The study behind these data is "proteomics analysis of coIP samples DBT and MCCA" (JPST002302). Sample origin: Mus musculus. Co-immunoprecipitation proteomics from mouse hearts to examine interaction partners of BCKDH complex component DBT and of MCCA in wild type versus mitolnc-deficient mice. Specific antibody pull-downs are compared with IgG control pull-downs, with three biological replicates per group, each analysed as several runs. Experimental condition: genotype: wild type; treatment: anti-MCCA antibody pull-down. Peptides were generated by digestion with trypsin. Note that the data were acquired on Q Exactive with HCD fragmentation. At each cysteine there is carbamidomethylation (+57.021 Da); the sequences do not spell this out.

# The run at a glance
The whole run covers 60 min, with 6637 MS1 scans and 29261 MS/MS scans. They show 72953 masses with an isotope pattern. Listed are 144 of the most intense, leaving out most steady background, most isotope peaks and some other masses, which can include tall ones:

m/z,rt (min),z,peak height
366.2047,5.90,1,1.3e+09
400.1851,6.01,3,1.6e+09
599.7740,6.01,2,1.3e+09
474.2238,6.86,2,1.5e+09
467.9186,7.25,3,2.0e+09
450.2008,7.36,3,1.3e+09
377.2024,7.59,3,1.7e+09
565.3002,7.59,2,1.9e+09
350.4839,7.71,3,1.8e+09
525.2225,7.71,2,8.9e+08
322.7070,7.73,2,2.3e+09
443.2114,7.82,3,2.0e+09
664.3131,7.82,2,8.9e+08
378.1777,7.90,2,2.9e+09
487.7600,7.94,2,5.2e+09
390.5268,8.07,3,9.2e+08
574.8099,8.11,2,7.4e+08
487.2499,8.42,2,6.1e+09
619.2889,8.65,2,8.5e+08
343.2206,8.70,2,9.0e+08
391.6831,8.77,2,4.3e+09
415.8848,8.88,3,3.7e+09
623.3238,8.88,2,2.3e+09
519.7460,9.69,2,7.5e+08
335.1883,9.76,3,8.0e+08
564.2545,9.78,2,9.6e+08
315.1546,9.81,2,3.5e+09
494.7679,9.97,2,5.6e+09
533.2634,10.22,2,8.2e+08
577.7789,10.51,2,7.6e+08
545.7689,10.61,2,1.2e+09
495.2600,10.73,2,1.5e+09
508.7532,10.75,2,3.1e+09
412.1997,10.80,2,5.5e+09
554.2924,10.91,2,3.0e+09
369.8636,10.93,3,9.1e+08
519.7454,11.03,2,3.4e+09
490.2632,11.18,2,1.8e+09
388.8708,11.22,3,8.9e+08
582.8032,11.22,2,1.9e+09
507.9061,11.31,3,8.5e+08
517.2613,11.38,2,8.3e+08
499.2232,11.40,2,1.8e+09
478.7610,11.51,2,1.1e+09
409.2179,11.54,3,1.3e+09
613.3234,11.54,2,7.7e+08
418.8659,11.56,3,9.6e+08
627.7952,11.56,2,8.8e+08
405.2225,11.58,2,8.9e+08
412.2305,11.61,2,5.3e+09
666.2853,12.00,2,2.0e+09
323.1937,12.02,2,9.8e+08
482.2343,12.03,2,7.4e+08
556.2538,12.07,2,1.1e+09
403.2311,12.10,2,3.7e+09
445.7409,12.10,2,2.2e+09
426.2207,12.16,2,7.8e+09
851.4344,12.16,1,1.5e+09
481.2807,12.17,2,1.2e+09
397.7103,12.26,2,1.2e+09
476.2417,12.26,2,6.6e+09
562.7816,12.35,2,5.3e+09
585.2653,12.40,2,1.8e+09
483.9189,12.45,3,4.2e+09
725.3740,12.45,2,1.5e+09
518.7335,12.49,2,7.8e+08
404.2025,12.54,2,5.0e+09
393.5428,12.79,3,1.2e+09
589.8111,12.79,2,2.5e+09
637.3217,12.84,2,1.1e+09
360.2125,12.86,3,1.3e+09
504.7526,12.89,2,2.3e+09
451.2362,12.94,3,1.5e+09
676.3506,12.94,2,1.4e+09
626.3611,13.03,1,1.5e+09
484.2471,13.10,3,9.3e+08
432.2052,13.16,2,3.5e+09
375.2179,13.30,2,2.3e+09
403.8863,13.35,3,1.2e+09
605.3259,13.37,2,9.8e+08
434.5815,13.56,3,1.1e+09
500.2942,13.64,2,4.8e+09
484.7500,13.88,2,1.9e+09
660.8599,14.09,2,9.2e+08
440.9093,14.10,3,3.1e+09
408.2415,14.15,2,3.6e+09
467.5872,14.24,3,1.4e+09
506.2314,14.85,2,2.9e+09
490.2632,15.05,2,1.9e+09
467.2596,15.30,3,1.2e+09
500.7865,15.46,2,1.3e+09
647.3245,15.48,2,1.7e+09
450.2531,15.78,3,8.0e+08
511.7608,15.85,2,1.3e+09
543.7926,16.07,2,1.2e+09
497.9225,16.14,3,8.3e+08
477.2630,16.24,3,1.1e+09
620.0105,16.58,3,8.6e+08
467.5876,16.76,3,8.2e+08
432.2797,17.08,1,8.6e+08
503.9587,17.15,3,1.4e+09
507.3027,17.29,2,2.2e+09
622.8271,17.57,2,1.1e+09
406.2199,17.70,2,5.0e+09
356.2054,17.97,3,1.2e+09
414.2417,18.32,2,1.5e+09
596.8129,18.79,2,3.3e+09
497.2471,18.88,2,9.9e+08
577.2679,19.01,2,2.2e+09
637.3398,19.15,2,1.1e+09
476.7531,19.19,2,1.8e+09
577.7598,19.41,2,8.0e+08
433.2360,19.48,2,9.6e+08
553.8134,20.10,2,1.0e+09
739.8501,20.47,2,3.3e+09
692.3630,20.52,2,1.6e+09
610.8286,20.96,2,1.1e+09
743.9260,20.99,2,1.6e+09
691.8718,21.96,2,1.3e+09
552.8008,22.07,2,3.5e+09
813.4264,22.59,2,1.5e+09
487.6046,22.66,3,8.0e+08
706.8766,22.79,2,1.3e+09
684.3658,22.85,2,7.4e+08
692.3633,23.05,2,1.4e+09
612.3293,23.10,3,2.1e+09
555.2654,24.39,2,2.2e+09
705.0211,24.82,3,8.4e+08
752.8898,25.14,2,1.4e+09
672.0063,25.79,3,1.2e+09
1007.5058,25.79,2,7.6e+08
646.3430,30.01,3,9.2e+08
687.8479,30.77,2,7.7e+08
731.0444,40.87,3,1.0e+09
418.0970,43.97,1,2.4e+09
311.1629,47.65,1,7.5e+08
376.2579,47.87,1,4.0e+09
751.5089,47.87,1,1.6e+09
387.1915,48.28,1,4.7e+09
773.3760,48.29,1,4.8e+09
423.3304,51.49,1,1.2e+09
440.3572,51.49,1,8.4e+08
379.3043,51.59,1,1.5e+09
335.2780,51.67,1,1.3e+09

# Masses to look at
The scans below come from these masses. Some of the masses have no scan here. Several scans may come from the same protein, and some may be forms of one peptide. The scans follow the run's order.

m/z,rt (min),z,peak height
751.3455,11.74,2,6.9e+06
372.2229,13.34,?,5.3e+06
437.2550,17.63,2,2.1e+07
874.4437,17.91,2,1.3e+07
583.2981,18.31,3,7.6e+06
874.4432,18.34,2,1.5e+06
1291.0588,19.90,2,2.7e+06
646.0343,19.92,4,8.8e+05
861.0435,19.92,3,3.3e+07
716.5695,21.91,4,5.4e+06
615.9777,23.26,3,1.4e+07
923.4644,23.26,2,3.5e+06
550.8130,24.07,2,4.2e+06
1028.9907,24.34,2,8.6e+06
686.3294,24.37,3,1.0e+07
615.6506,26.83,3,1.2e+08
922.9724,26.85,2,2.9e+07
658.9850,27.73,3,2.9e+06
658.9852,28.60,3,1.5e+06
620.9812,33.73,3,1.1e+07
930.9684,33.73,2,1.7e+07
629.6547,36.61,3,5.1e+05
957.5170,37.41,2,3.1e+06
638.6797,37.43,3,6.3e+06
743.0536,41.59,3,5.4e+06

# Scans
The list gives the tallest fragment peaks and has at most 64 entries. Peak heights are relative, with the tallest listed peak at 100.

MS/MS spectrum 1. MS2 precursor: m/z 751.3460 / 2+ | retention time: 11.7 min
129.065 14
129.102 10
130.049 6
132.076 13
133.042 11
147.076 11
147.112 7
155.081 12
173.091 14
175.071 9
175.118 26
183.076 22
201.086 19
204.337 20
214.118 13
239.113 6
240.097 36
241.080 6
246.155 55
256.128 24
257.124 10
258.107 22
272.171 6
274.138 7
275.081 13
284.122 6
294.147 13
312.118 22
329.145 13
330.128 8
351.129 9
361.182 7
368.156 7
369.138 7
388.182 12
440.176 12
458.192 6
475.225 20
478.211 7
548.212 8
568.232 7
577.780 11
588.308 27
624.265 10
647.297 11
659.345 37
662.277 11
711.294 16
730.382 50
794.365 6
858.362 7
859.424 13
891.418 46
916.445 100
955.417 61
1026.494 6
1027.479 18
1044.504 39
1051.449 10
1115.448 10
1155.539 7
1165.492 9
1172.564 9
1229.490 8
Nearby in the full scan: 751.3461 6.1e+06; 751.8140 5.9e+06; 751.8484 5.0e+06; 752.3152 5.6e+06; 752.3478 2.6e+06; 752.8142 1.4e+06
Annotated peaks: a2+ = 173.091; y1+ = 175.118; b2-H2O+ = 183.076; b2+ = 201.086; int. EQ-H2O = 240.097; y2+ = 246.155; int. QQ = 257.124; int. EQ = 258.107; b3-H2O+ = 312.118; int. AEQ = 329.145; b3+ = 330.128; y3+ = 361.182; b4-H2O+ = 440.176; y4+ = 475.225; b5-H2O+ = 568.232; y11-H2O++ = 577.780; y5+ = 588.308; y6+ = 659.345; y7+ = 730.382; y8+ = 859.424; y9+ = 916.445; y10-H2O+ = 1026.494; y10+ = 1044.504; y11-NH3+ = 1155.539; y11+ = 1172.564
Proposed peptide: EAEQQGEAALNDAR
Est. probability: 99%

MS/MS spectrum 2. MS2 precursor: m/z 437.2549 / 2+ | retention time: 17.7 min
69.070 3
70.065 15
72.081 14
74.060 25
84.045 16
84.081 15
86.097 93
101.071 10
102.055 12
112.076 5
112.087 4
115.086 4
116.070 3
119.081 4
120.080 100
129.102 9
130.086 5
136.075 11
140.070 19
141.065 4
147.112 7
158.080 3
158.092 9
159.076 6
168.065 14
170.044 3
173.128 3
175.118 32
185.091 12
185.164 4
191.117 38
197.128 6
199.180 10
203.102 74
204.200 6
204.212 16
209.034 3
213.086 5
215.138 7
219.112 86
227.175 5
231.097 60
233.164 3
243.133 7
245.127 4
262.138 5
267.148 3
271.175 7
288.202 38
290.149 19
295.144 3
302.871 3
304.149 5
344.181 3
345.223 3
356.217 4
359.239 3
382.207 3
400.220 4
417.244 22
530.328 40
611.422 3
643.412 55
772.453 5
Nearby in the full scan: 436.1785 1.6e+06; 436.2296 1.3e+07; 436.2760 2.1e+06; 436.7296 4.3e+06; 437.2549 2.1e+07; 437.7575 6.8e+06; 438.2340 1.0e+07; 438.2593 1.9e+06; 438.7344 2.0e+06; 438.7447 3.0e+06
Annotated peaks: a1+ = 74.060; imm(E-H2O) = 84.045; imm(L/I) = 86.097; imm(E) = 102.055; imm(R-NH3) = 112.087; y1-NH3+ = 158.092; y1+ = 175.118; int. II-CO = 199.180; a2+ = 203.102; b2-H2O+ = 213.086; int. EI-CO = 215.138; int. II = 227.175; b2+ = 231.097; int. EI = 243.133; y2-NH3+ = 271.175; y2+ = 288.202; b3+ = 344.181; int. EII = 356.217; y3-NH3+ = 400.220; y3+ = 417.244; y4+ = 530.328; y5+ = 643.412; y6+ = 772.453
Proposed peptide: TEIIELR
Est. probability: 99%

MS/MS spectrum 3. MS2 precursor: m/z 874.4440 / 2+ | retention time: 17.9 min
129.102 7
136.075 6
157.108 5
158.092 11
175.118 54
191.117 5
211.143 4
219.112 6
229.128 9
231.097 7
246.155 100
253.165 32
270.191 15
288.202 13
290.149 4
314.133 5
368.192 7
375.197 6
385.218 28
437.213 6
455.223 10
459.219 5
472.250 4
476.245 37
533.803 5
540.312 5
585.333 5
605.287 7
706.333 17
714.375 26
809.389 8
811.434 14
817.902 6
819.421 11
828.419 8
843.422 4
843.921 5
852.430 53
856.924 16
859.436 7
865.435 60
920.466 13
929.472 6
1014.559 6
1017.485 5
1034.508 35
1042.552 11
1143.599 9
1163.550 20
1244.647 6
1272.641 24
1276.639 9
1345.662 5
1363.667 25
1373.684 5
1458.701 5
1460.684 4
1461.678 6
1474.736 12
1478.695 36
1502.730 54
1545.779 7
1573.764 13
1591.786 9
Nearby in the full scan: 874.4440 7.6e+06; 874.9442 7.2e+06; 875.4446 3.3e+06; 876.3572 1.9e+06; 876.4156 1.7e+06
Annotated peaks: y1-H2O+ = 157.108; y1-NH3+ = 158.092; y1+ = 175.118; y2-NH3+ = 229.128; int. TE = 231.097; y2+ = 246.155; b2-NH3+ = 253.165; b2+ = 270.191; b3-NH3+ = 368.192; y3+ = 375.197; b3+ = 385.218; b4-NH3+ = 455.223; y4-NH3+ = 459.219; b4+ = 472.250; y4+ = 476.245; b5+ = 585.333; y5+ = 605.287; y6+ = 706.333; b6+ = 714.375; y14-NH3++ = 809.389; y14++ = 817.902; y7+ = 819.421; b7+ = 828.419; prec-H2O++ = 865.435; y8+ = 920.466; b8+ = 929.472; a9+ = 1014.559; y9-NH3+ = 1017.485; y9+ = 1034.508; b9+ = 1042.552; b10+ = 1143.599; y10+ = 1163.550; a11+ = 1244.647; b11+ = 1272.641; y11+ = 1276.639; y12-H2O+ = 1345.662; y12+ = 1363.667; b12+ = 1373.684; y13-H2O+ = 1460.684; y13-NH3+ = 1461.678; a13+ = 1474.736; y13+ = 1478.695; b13+ = 1502.730; a14+ = 1545.779; b14+ = 1573.764
Proposed peptide: LRDSLENTLTETEAR
Est. probability: 99%

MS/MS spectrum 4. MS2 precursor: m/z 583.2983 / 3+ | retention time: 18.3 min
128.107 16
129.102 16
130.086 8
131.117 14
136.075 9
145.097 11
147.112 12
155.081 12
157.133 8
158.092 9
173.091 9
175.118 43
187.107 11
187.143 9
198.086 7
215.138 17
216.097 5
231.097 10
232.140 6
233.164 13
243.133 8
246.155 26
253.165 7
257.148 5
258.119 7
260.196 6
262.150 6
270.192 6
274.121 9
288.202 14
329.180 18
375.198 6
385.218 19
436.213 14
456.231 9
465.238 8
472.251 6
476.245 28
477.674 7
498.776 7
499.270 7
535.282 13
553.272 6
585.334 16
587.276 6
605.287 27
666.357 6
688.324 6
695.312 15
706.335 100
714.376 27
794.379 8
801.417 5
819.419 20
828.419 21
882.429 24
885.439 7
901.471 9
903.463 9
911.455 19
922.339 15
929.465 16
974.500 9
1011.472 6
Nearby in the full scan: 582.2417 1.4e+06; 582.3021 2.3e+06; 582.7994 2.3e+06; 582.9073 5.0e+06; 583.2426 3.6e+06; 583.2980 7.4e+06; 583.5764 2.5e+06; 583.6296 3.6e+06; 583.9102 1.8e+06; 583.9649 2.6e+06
Same neutral mass as scan 3, at another charge and at about the same time. Recurring here: that scan's b8+, y1+, y2+, y3+, y4+, y5+, y6+ and y7+.
Annotated peaks: y1-NH3+ = 158.092; y1+ = 175.118; int. TL-CO = 187.143; int. NT-H2O = 198.086; int. TL = 215.138; int. NT = 216.097; int. TE = 231.097; int. LE = 243.133; y2+ = 246.155; b2-NH3+ = 253.165; b2+ = 270.192; int. NTL = 329.180; y3+ = 375.198; b3+ = 385.218; b8-H2O++ = 456.231; b8++ = 465.238; b4+ = 472.251; y4+ = 476.245; b5+ = 585.334; y5-H2O+ = 587.276; y5+ = 605.287; y6-H2O+ = 688.324; y6+ = 706.335; b6+ = 714.376; y7+ = 819.419; b7+ = 828.419; a8+ = 901.471; b8-H2O+ = 911.455; b8+ = 929.465
Proposed peptide: LRDSLENTLTETEAR
Est. probability: 99%

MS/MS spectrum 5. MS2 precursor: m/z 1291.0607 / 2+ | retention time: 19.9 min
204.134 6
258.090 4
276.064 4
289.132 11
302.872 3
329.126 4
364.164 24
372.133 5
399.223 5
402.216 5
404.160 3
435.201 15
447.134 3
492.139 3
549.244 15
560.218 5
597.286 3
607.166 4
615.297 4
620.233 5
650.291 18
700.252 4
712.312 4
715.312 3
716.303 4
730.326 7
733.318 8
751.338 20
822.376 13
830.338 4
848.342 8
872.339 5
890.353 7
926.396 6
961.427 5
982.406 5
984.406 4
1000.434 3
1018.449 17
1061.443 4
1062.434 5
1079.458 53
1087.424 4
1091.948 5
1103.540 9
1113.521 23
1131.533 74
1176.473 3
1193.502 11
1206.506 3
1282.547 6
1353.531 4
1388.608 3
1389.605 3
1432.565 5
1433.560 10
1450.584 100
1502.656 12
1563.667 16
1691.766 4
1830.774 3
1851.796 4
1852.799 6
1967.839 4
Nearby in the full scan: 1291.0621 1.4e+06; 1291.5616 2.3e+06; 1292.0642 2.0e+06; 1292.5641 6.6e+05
Annotated peaks: y2+ = 204.134; int. PC = 258.090; int. DC = 276.064; int. CK = 289.132; int. PCA = 329.126; y3+ = 364.164; int. PCN = 372.133; b4+ = 399.223; int. CKL = 402.216; int. DCK = 404.160; y4+ = 435.201; int. DSED = 447.134; int. SEDC = 492.139; y5+ = 549.244; b6-H2O+ = 597.286; b6+ = 615.297; y6+ = 650.291; int. PCNPCA = 700.252; b7-H2O+ = 712.312; b7+ = 730.326; y7+ = 751.338; y8+ = 822.376; b8-H2O+ = 872.339; b8+ = 890.353; y16++ = 926.396; y9+ = 982.406; b9-H2O+ = 1000.434; b9+ = 1018.449; y10-H2O+ = 1061.443; y10-NH3+ = 1062.434; y10+ = 1079.458; y19++ = 1091.948; a10+ = 1103.540; b10-H2O+ = 1113.521; b10+ = 1131.533; y11-NH3+ = 1176.473; y11+ = 1193.502; prec-NH3++ = 1282.547; y12+ = 1353.531; b12+ = 1388.608; b12+ isotope = 1389.605; y13-H2O+ = 1432.565; y13-NH3+ = 1433.560; y13+ = 1450.584; b13+ = 1502.656; y14+ = 1563.667; y15+ = 1691.766; b16+ = 1830.774; y16+ = 1851.796; y16+ isotope = 1852.799
Proposed peptide: GLLDSEDCKLPCNPCATTNACGK
Est. probability: 99%

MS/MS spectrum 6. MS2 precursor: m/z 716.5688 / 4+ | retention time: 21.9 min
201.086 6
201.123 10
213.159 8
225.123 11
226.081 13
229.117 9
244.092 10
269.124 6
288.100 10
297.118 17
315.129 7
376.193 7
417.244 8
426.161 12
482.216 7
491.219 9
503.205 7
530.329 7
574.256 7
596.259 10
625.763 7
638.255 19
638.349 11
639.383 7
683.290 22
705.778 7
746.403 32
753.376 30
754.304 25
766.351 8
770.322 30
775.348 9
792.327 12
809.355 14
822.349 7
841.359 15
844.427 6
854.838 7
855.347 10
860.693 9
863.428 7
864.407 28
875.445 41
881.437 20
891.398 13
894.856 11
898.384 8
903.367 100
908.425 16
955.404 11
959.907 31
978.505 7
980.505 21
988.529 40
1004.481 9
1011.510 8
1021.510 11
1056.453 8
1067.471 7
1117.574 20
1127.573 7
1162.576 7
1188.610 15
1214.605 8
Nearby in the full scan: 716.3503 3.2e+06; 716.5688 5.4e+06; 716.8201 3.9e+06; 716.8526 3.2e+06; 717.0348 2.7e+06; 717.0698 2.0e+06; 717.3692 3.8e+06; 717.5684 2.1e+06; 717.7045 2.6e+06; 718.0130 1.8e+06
Annotated peaks: y3+ = 417.244; y4+ = 530.329; b10++ = 625.763; b15++ = 855.347
Proposed peptide: DSM[Oxidation]TLCWSRPETDGGSDISGYIIER at M+2
Est. probability: 50%
Runners-up: DSMTLCW[Oxidation]SRPETDGGSDISGYIIER at M+2 (prob. 5%)
These differ only in where the modification sits.
Protein: Titin (Ttn, A2ASS6), if the peptide is right

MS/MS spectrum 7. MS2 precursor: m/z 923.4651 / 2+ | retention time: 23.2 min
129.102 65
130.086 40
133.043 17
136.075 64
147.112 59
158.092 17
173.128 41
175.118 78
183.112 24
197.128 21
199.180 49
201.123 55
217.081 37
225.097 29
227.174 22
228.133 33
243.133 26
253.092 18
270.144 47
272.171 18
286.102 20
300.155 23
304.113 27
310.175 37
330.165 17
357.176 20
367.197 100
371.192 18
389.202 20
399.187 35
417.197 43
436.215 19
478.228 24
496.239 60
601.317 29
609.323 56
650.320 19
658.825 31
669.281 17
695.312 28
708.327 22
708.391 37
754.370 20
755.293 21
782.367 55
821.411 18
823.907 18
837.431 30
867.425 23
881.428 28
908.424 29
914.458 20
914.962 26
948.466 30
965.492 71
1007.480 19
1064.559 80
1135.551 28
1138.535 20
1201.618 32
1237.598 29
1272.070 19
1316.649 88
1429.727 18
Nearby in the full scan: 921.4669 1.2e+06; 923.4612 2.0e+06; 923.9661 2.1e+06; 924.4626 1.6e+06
Annotated peaks: y1-H2O+ = 129.102; y1-NH3+ = 130.086; imm(Y) = 136.075; y1+ = 147.112; a2+ = 173.128; b2-H2O+ = 183.112; b2+ = 201.123; int. SE = 217.081; int. N[Deamidated]H-CO = 225.097; int. VQ = 228.133; int. EL = 243.133; int. N[Deamidated]H = 253.092; b3-H2O+ = 270.144; int. SSE-H2O = 286.102; int. LEG = 300.155; int. SSE = 304.113; y2+ = 310.175; int. SEL = 330.165; int. VQE = 357.176; y3+ = 367.197; a4+ = 389.202; b4-H2O+ = 399.187; b4+ = 417.197; y4-H2O+ = 478.228; y4+ = 496.239; y10++ = 601.317; y5+ = 609.323; y11++ = 658.825; y6+ = 708.391; a7+ = 754.370; b7+ = 782.367; y7+ = 837.431; b8+ = 881.428; prec-H2O++ = 914.458; prec-H2O++ isotope = 914.962; y8-NH3+ = 948.466; y8+ = 965.492; y9+ = 1064.559; b10+ = 1138.535; y10+ = 1201.618; b11+ = 1237.598; y11+ = 1316.649; y12+ = 1429.727
Proposed peptide: LSSELN[Deamidated]HVQEVLEGYK
Est. probability: 99%

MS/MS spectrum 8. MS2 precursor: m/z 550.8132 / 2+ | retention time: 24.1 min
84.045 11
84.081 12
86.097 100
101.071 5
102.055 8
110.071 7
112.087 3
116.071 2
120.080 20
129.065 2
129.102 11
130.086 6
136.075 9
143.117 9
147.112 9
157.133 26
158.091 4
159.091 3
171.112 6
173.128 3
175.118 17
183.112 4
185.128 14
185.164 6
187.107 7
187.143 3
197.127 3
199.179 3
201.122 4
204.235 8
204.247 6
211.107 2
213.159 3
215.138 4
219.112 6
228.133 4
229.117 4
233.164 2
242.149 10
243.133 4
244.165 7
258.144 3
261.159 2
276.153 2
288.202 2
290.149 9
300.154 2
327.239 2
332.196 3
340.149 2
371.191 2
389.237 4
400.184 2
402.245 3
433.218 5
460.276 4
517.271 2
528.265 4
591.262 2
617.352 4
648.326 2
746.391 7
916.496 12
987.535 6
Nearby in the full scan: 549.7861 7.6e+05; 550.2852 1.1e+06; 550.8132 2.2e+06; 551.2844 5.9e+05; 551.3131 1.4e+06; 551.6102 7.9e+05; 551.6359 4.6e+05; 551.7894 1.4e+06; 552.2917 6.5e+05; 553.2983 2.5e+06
Annotated peaks: imm(E-H2O) = 84.045; imm(K-NH3) = 84.081; imm(L/I) = 86.097; imm(E) = 102.055; y1-H2O+ = 129.102; y1-NH3+ = 130.086; y1+ = 147.112; a2+ = 201.122; b2-H2O+ = 211.107; b2+ = 229.117; y2-H2O+ = 258.144; y2+ = 276.153; int. TPT = 300.154; y3+ = 389.237; y4+ = 460.276; b5+ = 528.265
Proposed peptide: [Delta:H(2)C(2)]-TTPTTLALEK
Est. probability: 75%
Protein: Titin (Ttn, A2ASS6), if the peptide is right

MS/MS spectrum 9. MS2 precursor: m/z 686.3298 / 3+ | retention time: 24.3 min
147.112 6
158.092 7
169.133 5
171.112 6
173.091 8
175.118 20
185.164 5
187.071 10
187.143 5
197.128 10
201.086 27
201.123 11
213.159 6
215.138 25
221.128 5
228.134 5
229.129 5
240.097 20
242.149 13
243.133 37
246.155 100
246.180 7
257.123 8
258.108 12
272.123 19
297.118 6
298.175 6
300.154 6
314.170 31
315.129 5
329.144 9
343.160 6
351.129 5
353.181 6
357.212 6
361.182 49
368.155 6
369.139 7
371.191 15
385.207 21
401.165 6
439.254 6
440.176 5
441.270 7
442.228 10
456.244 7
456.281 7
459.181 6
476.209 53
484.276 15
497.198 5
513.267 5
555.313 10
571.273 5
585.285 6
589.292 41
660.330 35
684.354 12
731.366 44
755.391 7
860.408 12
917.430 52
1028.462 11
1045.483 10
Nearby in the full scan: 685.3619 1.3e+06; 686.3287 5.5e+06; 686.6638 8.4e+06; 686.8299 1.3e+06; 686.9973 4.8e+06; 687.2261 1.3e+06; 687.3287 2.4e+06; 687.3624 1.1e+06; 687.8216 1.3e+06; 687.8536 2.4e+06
Annotated peaks: y1-NH3+ = 158.092; int. AV = 171.112; int. EA-CO = 173.091; y1+ = 175.118; int. GE = 187.071; int. EA = 201.086; a2+ = 215.138; y2-NH3+ = 229.129; int. EQ-H2O = 240.097; int. AAV = 242.149; b2+ = 243.133; y2+ = 246.155; int. QQ = 257.123; int. EQ = 258.108; int. EAA = 272.123; int. QGE-H2O = 297.118; int. VAE = 300.154; b3+ = 314.170; int. QGE = 315.129; int. AEQ = 329.144; a4+ = 357.212; y3+ = 361.182; int. EAAV = 371.191; b4+ = 385.207; int. AEAE = 401.165; a5+ = 456.281; y4-NH3+ = 459.181; y4+ = 476.209; b5+ = 484.276; b6+ = 555.313; y5+ = 589.292; y6+ = 660.330; b7+ = 684.354; y7+ = 731.366; b8+ = 755.391; y8+ = 860.408; y9+ = 917.430; y10-NH3+ = 1028.462; y10+ = 1045.483
Proposed peptide: LEAAVAEAEQQGEAALS[Formyl]DAR
Est. probability: 90%

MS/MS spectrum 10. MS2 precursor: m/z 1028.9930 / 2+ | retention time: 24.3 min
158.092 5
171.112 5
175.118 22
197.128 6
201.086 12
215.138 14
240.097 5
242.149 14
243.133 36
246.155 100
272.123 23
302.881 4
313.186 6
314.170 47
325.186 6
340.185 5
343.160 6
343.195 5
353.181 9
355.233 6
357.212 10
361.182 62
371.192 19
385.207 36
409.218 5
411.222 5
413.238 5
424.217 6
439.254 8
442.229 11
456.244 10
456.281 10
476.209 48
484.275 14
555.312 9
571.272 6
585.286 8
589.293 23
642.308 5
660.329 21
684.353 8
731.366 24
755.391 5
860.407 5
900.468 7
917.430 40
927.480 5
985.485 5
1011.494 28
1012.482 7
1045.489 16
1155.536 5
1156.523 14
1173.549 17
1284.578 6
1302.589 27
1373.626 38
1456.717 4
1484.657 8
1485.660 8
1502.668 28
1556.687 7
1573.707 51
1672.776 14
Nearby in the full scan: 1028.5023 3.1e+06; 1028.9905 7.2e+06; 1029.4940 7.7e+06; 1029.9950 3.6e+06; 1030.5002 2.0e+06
Same neutral mass as scan 9, at another charge and at about the same time. Recurring here: that scan's y3+, y4+, y5+, y6+, y7+, y8+, y9+ and y10+.
Annotated peaks: y1-NH3+ = 158.092; int. AV = 171.112; y1+ = 175.118; int. EA = 201.086; a2+ = 215.138; int. AAV = 242.149; b2+ = 243.133; y2+ = 246.155; int. EAA = 272.123; int. AAVA = 313.186; b3+ = 314.170; a4+ = 357.212; y3+ = 361.182; int. EAAV = 371.192; b4+ = 385.207; a5+ = 456.281; y4+ = 476.209; b5+ = 484.275; b6+ = 555.312; y5+ = 589.293; y6+ = 660.329; b7+ = 684.353; y7+ = 731.366; b8+ = 755.391; y8+ = 860.407; y9+ = 917.430; y10+ = 1045.489; y11-H2O+ = 1155.536; y11-NH3+ = 1156.523; y11+ = 1173.549; y12-H2O+ = 1284.578; y12+ = 1302.589; y13+ = 1373.626; y14-H2O+ = 1484.657; y14-H2O+ isotope = 1485.660; y14+ = 1502.668; y15-NH3+ = 1556.687; y15+ = 1573.707; y16+ = 1672.776
Proposed peptide: LEAAVAEAEQQGEAALS[Formyl]DAR
Est. probability: 90%

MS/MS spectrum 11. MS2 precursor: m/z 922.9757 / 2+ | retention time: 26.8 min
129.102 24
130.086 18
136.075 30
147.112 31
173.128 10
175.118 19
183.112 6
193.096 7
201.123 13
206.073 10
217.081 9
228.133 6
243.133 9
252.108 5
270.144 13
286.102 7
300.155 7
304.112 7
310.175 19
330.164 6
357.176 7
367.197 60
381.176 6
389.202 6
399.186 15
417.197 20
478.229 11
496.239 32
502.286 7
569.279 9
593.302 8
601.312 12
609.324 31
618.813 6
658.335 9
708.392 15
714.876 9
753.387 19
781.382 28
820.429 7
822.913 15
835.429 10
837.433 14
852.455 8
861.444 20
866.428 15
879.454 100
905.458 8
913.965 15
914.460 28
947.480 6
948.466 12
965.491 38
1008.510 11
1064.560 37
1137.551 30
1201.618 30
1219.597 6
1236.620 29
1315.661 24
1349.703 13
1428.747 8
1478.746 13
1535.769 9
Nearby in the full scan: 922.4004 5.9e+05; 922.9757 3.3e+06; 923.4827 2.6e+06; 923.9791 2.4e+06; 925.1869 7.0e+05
Relative to scan 7, this peptide measures about 0.98 Da lighter. The peaks in common include scan 7's y4+, y5+, y6+, y7+, y8+, y9+, y10+ and y10++. Shifted by that mass, divided by the ion's charge: scan 7's b7+ to 781.382, b10+ to 1137.551, b11+ to 1236.620, y11+ to 1315.661, y11++ to 658.335.
Annotated peaks: y1-H2O+ = 129.102; y1-NH3+ = 130.086; imm(Y) = 136.075; y1+ = 147.112; a2+ = 173.128; b2-H2O+ = 183.112; b2+ = 201.123; int. SE = 217.081; int. LN = 228.133; int. EL = 243.133; int. NH = 252.108; b3-H2O+ = 270.144; int. SSE-H2O = 286.102; int. LEG = 300.155; int. SSE = 304.112; y2+ = 310.175; int. SEL = 330.164; int. ELN = 357.176; y3+ = 367.197; a4+ = 389.202; b4-H2O+ = 399.186; b4+ = 417.197; y4-H2O+ = 478.229; y4+ = 496.239; b10++ = 569.279; y10++ = 601.312; y5+ = 609.324; b11++ = 618.813; y11++ = 658.335; y6+ = 708.392; y12++ = 714.876; a7+ = 753.387; b7+ = 781.382; y14++ = 822.913; y7+ = 837.433; y15++ = 866.428; prec-H2O++ = 913.965; prec-NH3++ = 914.460; y8-H2O+ = 947.480; y8-NH3+ = 948.466; y8+ = 965.491; b9+ = 1008.510; y9+ = 1064.560; b10+ = 1137.551; y10+ = 1201.618; b11-NH3+ = 1219.597; b11+ = 1236.620; y11+ = 1315.661; b12+ = 1349.703; y12+ = 1428.747; b13+ = 1478.746; b14+ = 1535.769
Proposed peptide: LSSELNHVQEVLEGYK
Est. probability: 99%

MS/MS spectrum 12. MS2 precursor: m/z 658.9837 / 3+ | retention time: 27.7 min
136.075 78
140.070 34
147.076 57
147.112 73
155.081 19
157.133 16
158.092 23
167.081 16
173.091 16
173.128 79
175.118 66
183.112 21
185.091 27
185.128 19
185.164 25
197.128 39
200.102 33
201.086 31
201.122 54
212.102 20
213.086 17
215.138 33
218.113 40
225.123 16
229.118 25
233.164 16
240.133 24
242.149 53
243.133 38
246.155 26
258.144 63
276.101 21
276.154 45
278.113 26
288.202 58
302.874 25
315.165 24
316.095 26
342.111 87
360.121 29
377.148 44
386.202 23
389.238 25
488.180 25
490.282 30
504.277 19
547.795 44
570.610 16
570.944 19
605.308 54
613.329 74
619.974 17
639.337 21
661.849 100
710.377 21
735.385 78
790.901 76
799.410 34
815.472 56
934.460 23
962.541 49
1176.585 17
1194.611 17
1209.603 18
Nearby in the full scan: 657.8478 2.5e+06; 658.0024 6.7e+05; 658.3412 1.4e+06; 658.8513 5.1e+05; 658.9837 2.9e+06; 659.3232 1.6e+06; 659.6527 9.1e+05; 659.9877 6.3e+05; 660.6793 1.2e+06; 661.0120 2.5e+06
Annotated peaks: imm(Y) = 136.075; y1+ = 147.112; b2-H2O+ = 213.086; y2-H2O+ = 258.144; y2+ = 276.154; b3-H2O+ = 360.121; int. TM[Oxidation]Q = 377.148; y3+ = 389.238; b4-H2O+ = 488.180; y8++ = 490.282; y9++ = 547.795; y10++ = 605.308; y5+ = 639.337; y11++ = 661.849; y6+ = 710.377; y12++ = 735.385; y13-NH3++ = 790.901; y13++ = 799.410; y10+ = 1209.603
Proposed peptide: ETM[Oxidation]QFLN[Deamidated]DRLASYLEK
Est. probability: 99%

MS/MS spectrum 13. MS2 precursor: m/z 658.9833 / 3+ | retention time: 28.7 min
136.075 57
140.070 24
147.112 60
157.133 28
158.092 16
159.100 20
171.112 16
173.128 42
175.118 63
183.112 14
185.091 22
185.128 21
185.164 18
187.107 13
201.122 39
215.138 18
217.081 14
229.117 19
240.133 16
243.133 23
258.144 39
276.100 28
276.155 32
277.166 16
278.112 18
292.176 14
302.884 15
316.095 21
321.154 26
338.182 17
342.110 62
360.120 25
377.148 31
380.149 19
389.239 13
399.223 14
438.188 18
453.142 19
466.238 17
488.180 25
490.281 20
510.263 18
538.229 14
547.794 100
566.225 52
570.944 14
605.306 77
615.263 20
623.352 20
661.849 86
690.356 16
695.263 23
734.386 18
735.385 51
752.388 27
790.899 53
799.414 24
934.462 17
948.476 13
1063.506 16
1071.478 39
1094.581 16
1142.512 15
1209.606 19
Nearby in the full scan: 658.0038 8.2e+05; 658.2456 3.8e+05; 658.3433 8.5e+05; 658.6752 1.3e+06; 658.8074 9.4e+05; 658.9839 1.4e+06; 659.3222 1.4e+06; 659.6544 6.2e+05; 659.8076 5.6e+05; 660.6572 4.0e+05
The same precursor as scan 12. Shared peaks include that scan's y3+, y8++, y9++, y10+, y10++, y11++, y12++ and y13++.
Annotated peaks: imm(Y) = 136.075; y1+ = 147.112; y2-H2O+ = 258.144; y2+ = 276.155; b3-H2O+ = 360.120; int. TM[Oxidation]Q = 377.148; y3+ = 389.239; b4-H2O+ = 488.180; y8++ = 490.281; y9++ = 547.794; y10++ = 605.306; y11++ = 661.849; y12++ = 735.385; y13-NH3++ = 790.899; y13++ = 799.414; y9+ = 1094.581; y10+ = 1209.606
Proposed peptide: ETM[Oxidation]QFLN[Deamidated]DRLASYLEK
Est. probability: 99%

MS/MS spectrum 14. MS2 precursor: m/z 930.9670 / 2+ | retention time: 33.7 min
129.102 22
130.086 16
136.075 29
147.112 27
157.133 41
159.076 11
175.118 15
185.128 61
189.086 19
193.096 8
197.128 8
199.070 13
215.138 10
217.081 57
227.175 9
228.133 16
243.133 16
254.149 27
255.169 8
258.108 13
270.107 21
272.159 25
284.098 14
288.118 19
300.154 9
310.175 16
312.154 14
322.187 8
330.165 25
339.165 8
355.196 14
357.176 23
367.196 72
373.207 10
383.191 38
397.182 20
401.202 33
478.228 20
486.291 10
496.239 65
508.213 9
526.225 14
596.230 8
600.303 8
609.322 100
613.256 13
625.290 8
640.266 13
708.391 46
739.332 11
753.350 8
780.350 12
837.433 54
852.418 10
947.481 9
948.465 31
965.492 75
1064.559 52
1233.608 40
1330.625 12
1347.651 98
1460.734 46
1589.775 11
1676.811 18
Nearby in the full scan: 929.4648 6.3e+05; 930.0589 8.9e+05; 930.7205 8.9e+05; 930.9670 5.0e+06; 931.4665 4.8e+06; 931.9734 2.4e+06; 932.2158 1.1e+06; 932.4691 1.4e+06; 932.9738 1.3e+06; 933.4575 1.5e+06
Compared with scan 11, the neutral mass is about 15.98 Da heavier. Recurring here: that scan's y2+, y3+, y4+, y5+, y6+, y7+, y8+ and y9+.
Annotated peaks: y1-H2O+ = 129.102; y1-NH3+ = 130.086; imm(Y) = 136.075; y1+ = 147.112; int. LEG = 300.154; y2+ = 310.175; int. SEL-H2O = 312.154; int. SEL = 330.165; int. ELN-H2O = 339.165; int. ELN = 357.176; y3+ = 367.196; y4-H2O+ = 478.228; y4+ = 496.239; y10-H2O++ = 600.303; y5+ = 609.322; y6+ = 708.391; b7-NH3+ = 780.350; y7+ = 837.433; y8-H2O+ = 947.481; y8-NH3+ = 948.465; y8+ = 965.492; y9+ = 1064.559
Proposed peptide: LSSELNH[Oxidation]VQEVLEGYK
Est. probability: 60%
Runners-up: LSESLNH[Oxidation]VQEVLEGYK (prob. 10%)
The peaks leave doubt about the order of one residue pair.

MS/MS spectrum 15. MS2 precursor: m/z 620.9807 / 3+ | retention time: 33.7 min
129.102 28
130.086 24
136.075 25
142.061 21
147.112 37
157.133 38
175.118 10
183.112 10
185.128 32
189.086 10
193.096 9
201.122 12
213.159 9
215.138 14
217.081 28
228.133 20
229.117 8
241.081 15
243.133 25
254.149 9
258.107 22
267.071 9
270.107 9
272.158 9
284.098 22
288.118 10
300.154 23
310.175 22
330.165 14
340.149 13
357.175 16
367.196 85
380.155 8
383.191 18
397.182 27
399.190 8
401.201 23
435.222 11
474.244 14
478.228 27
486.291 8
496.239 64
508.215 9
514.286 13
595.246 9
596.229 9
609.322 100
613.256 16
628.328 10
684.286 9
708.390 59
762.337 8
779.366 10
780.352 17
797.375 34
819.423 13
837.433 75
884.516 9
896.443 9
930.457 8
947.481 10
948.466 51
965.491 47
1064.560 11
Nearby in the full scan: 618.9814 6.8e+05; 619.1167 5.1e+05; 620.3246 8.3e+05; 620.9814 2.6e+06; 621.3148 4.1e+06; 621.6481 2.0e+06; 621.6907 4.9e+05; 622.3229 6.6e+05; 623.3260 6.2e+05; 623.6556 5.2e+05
Compared with scan 11, this peptide measures about 15.98 Da heavier. The peaks in common include scan 11's y2+, y3+, y4+, y5+, y6+, y7+, y8+ and y9+. Moved by the same mass: that scan's b7+ to 797.375.
Annotated peaks: y1-H2O+ = 129.102; y1-NH3+ = 130.086; imm(Y) = 136.075; y1+ = 147.112; b2-H2O+ = 183.112; int. SE-CO = 189.086; b2+ = 201.122; int. VL = 213.159; int. EL-CO = 215.138; int. SE = 217.081; int. LN = 228.133; int. EV = 229.117; int. EL = 243.133; int. QE = 258.107; int. LEG = 300.154; y2+ = 310.175; int. SEL = 330.165; int. ELN = 357.175; y3+ = 367.196; b7++ = 399.190; y8-H2O++ = 474.244; y4-H2O+ = 478.228; y4+ = 496.239; y5+ = 609.322; y6+ = 708.390; b7-H2O+ = 779.366; b7-NH3+ = 780.352; b7+ = 797.375; y7-H2O+ = 819.423; y7+ = 837.433; b8+ = 896.443; y8-H2O+ = 947.481; y8-NH3+ = 948.466; y8+ = 965.491; y9+ = 1064.560
Proposed peptide: LSSELNH[Oxidation]VQEVLEGYK
Est. probability: 70%

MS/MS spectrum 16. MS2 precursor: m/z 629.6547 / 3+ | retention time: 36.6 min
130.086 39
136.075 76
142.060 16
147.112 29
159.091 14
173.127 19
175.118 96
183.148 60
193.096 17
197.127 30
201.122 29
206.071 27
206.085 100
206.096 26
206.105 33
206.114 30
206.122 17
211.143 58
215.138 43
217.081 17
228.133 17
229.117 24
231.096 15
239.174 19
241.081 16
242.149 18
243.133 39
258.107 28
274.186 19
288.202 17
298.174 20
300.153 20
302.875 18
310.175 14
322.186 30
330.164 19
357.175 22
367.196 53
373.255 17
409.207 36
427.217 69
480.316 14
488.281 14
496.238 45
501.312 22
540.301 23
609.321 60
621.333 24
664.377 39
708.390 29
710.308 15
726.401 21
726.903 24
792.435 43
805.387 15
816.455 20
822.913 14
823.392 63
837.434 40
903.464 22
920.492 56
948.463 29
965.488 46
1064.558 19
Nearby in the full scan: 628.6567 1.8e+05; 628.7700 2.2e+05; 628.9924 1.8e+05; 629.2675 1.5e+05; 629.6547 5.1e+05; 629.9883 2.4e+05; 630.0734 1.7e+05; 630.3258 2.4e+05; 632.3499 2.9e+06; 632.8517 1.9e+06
Compared with scan 11, this peptide measures about 42.01 Da heavier. Recurring here: scan 11's y3+, y4+, y5+, y6+, y7+, y8+, y9+ and y14++. Moved by the same mass: that scan's b2+ to 243.133, b7+ to 823.392.
Annotated peaks: y1-NH3+ = 130.086; imm(Y) = 136.075; y1+ = 147.112; a2+ = 215.138; b2+ = 243.133; int. LEG = 300.153; y2+ = 310.175; b3+ = 330.164; int. ELN = 357.175; y3+ = 367.196; y4+ = 496.238; y5+ = 609.321; y6+ = 708.390; b7-H2O+ = 805.387; y14++ = 822.913; b7+ = 823.392; y7+ = 837.434; y8-NH3+ = 948.463; y8+ = 965.488; y9+ = 1064.558
Proposed peptide: [Acetyl]-LSSELNHVQEVLEGYK
Est. probability: 85%

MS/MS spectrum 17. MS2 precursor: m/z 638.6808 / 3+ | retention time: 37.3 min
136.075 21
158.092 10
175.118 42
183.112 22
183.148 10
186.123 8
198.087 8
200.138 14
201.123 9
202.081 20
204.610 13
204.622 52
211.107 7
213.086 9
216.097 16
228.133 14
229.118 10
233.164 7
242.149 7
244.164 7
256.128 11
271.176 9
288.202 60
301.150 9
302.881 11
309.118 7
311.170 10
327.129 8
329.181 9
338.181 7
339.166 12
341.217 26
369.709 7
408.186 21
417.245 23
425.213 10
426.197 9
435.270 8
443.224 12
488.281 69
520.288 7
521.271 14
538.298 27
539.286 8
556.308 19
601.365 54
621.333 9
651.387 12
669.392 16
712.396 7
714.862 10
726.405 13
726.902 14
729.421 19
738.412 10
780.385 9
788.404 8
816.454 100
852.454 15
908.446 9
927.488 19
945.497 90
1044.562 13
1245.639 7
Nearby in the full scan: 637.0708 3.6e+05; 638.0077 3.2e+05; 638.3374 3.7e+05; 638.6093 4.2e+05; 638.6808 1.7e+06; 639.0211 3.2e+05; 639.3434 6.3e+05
Annotated peaks: y1-NH3+ = 158.092; y1+ = 175.118; int. SL-H2O = 183.112; int. QS-H2O = 198.087; a2+ = 200.138; int. SL = 201.123; int. SN = 202.081; b2-NH3+ = 211.107; int. QS = 216.097; b2+ = 228.133; int. VE = 229.118; int. QL = 242.149; y2-NH3+ = 271.176; y2+ = 288.202; int. SNV = 301.150; int. QSL-H2O = 311.170; int. QSL = 329.181; b3-H2O+ = 338.181; b3-NH3+ = 339.166; y3+ = 417.245; b4-H2O+ = 425.213; b4-NH3+ = 426.197; b4+ = 443.224; y4+ = 488.281; y14+++ = 520.288; b5-H2O+ = 538.298; b5-NH3+ = 539.286; b5+ = 556.308; y5+ = 601.365; b6-H2O+ = 651.387; b6+ = 669.392; y6-NH3+ = 712.396; y6+ = 729.421; b7-H2O+ = 738.412; y7+ = 816.454; b8-H2O+ = 852.454; y8-H2O+ = 927.488; y8+ = 945.497; y9+ = 1044.562; y11+ = 1245.639
Proposed peptide: QVQSLISNVESQLAEIR
Est. probability: 99%

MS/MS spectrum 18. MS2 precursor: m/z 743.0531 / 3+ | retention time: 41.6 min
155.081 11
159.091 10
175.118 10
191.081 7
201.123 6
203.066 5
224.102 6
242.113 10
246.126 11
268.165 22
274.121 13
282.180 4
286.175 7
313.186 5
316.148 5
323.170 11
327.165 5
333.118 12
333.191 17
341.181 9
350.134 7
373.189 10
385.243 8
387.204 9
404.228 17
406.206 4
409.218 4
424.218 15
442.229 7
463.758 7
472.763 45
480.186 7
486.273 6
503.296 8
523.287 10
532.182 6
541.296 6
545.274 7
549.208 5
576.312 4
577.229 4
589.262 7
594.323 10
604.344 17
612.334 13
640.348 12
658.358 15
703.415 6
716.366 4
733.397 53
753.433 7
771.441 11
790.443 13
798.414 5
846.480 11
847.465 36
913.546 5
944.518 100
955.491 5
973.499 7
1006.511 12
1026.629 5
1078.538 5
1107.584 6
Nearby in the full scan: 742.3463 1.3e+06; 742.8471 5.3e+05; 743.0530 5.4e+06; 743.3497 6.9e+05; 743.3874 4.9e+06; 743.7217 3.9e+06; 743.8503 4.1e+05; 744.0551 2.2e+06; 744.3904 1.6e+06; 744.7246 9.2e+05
Annotated peaks: none
Proposed peptide: none found

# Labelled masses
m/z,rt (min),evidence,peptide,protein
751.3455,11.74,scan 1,EAEQQGEAALNDAR,-
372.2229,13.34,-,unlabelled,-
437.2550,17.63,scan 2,TEIIELR,-
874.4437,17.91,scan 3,LRDSLENTLTETEAR,-
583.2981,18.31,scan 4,LRDSLENTLTETEAR,-
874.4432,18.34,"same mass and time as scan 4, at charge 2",LRDSLENTLTETEAR,-
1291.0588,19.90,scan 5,GLLDSEDCKLPCNPCATTNACGK,-
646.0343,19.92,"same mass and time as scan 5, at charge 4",GLLDSEDCKLPCNPCATTNACGK,-
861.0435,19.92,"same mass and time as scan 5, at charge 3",GLLDSEDCKLPCNPCATTNACGK,-
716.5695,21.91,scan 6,DSM[Oxidation]TLCWSRPETDGGSDISGYIIER at M+2 (uncertain),"Ttn, if the peptide is right"
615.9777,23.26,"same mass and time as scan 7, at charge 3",LSSELN[Deamidated]HVQEVLEGYK,-
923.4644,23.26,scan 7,LSSELN[Deamidated]HVQEVLEGYK,-
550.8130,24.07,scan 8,[Delta:H(2)C(2)]-TTPTTLALEK (uncertain),"Ttn, if the peptide is right"
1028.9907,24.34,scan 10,LEAAVAEAEQQGEAALS[Formyl]DAR,-
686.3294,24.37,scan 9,LEAAVAEAEQQGEAALS[Formyl]DAR,-
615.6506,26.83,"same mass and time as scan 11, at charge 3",LSSELNHVQEVLEGYK,-
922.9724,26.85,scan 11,LSSELNHVQEVLEGYK,-
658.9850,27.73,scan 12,ETM[Oxidation]QFLN[Deamidated]DRLASYLEK,-
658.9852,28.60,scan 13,ETM[Oxidation]QFLN[Deamidated]DRLASYLEK,-
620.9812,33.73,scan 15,LSSELNH[Oxidation]VQEVLEGYK (uncertain),-
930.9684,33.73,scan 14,LSSELNH[Oxidation]VQEVLEGYK (uncertain),-
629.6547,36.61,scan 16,[Acetyl]-LSSELNHVQEVLEGYK,-
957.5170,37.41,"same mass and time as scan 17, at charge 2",QVQSLISNVESQLAEIR,-
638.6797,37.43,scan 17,QVQSLISNVESQLAEIR,-
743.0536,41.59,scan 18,unlabelled,-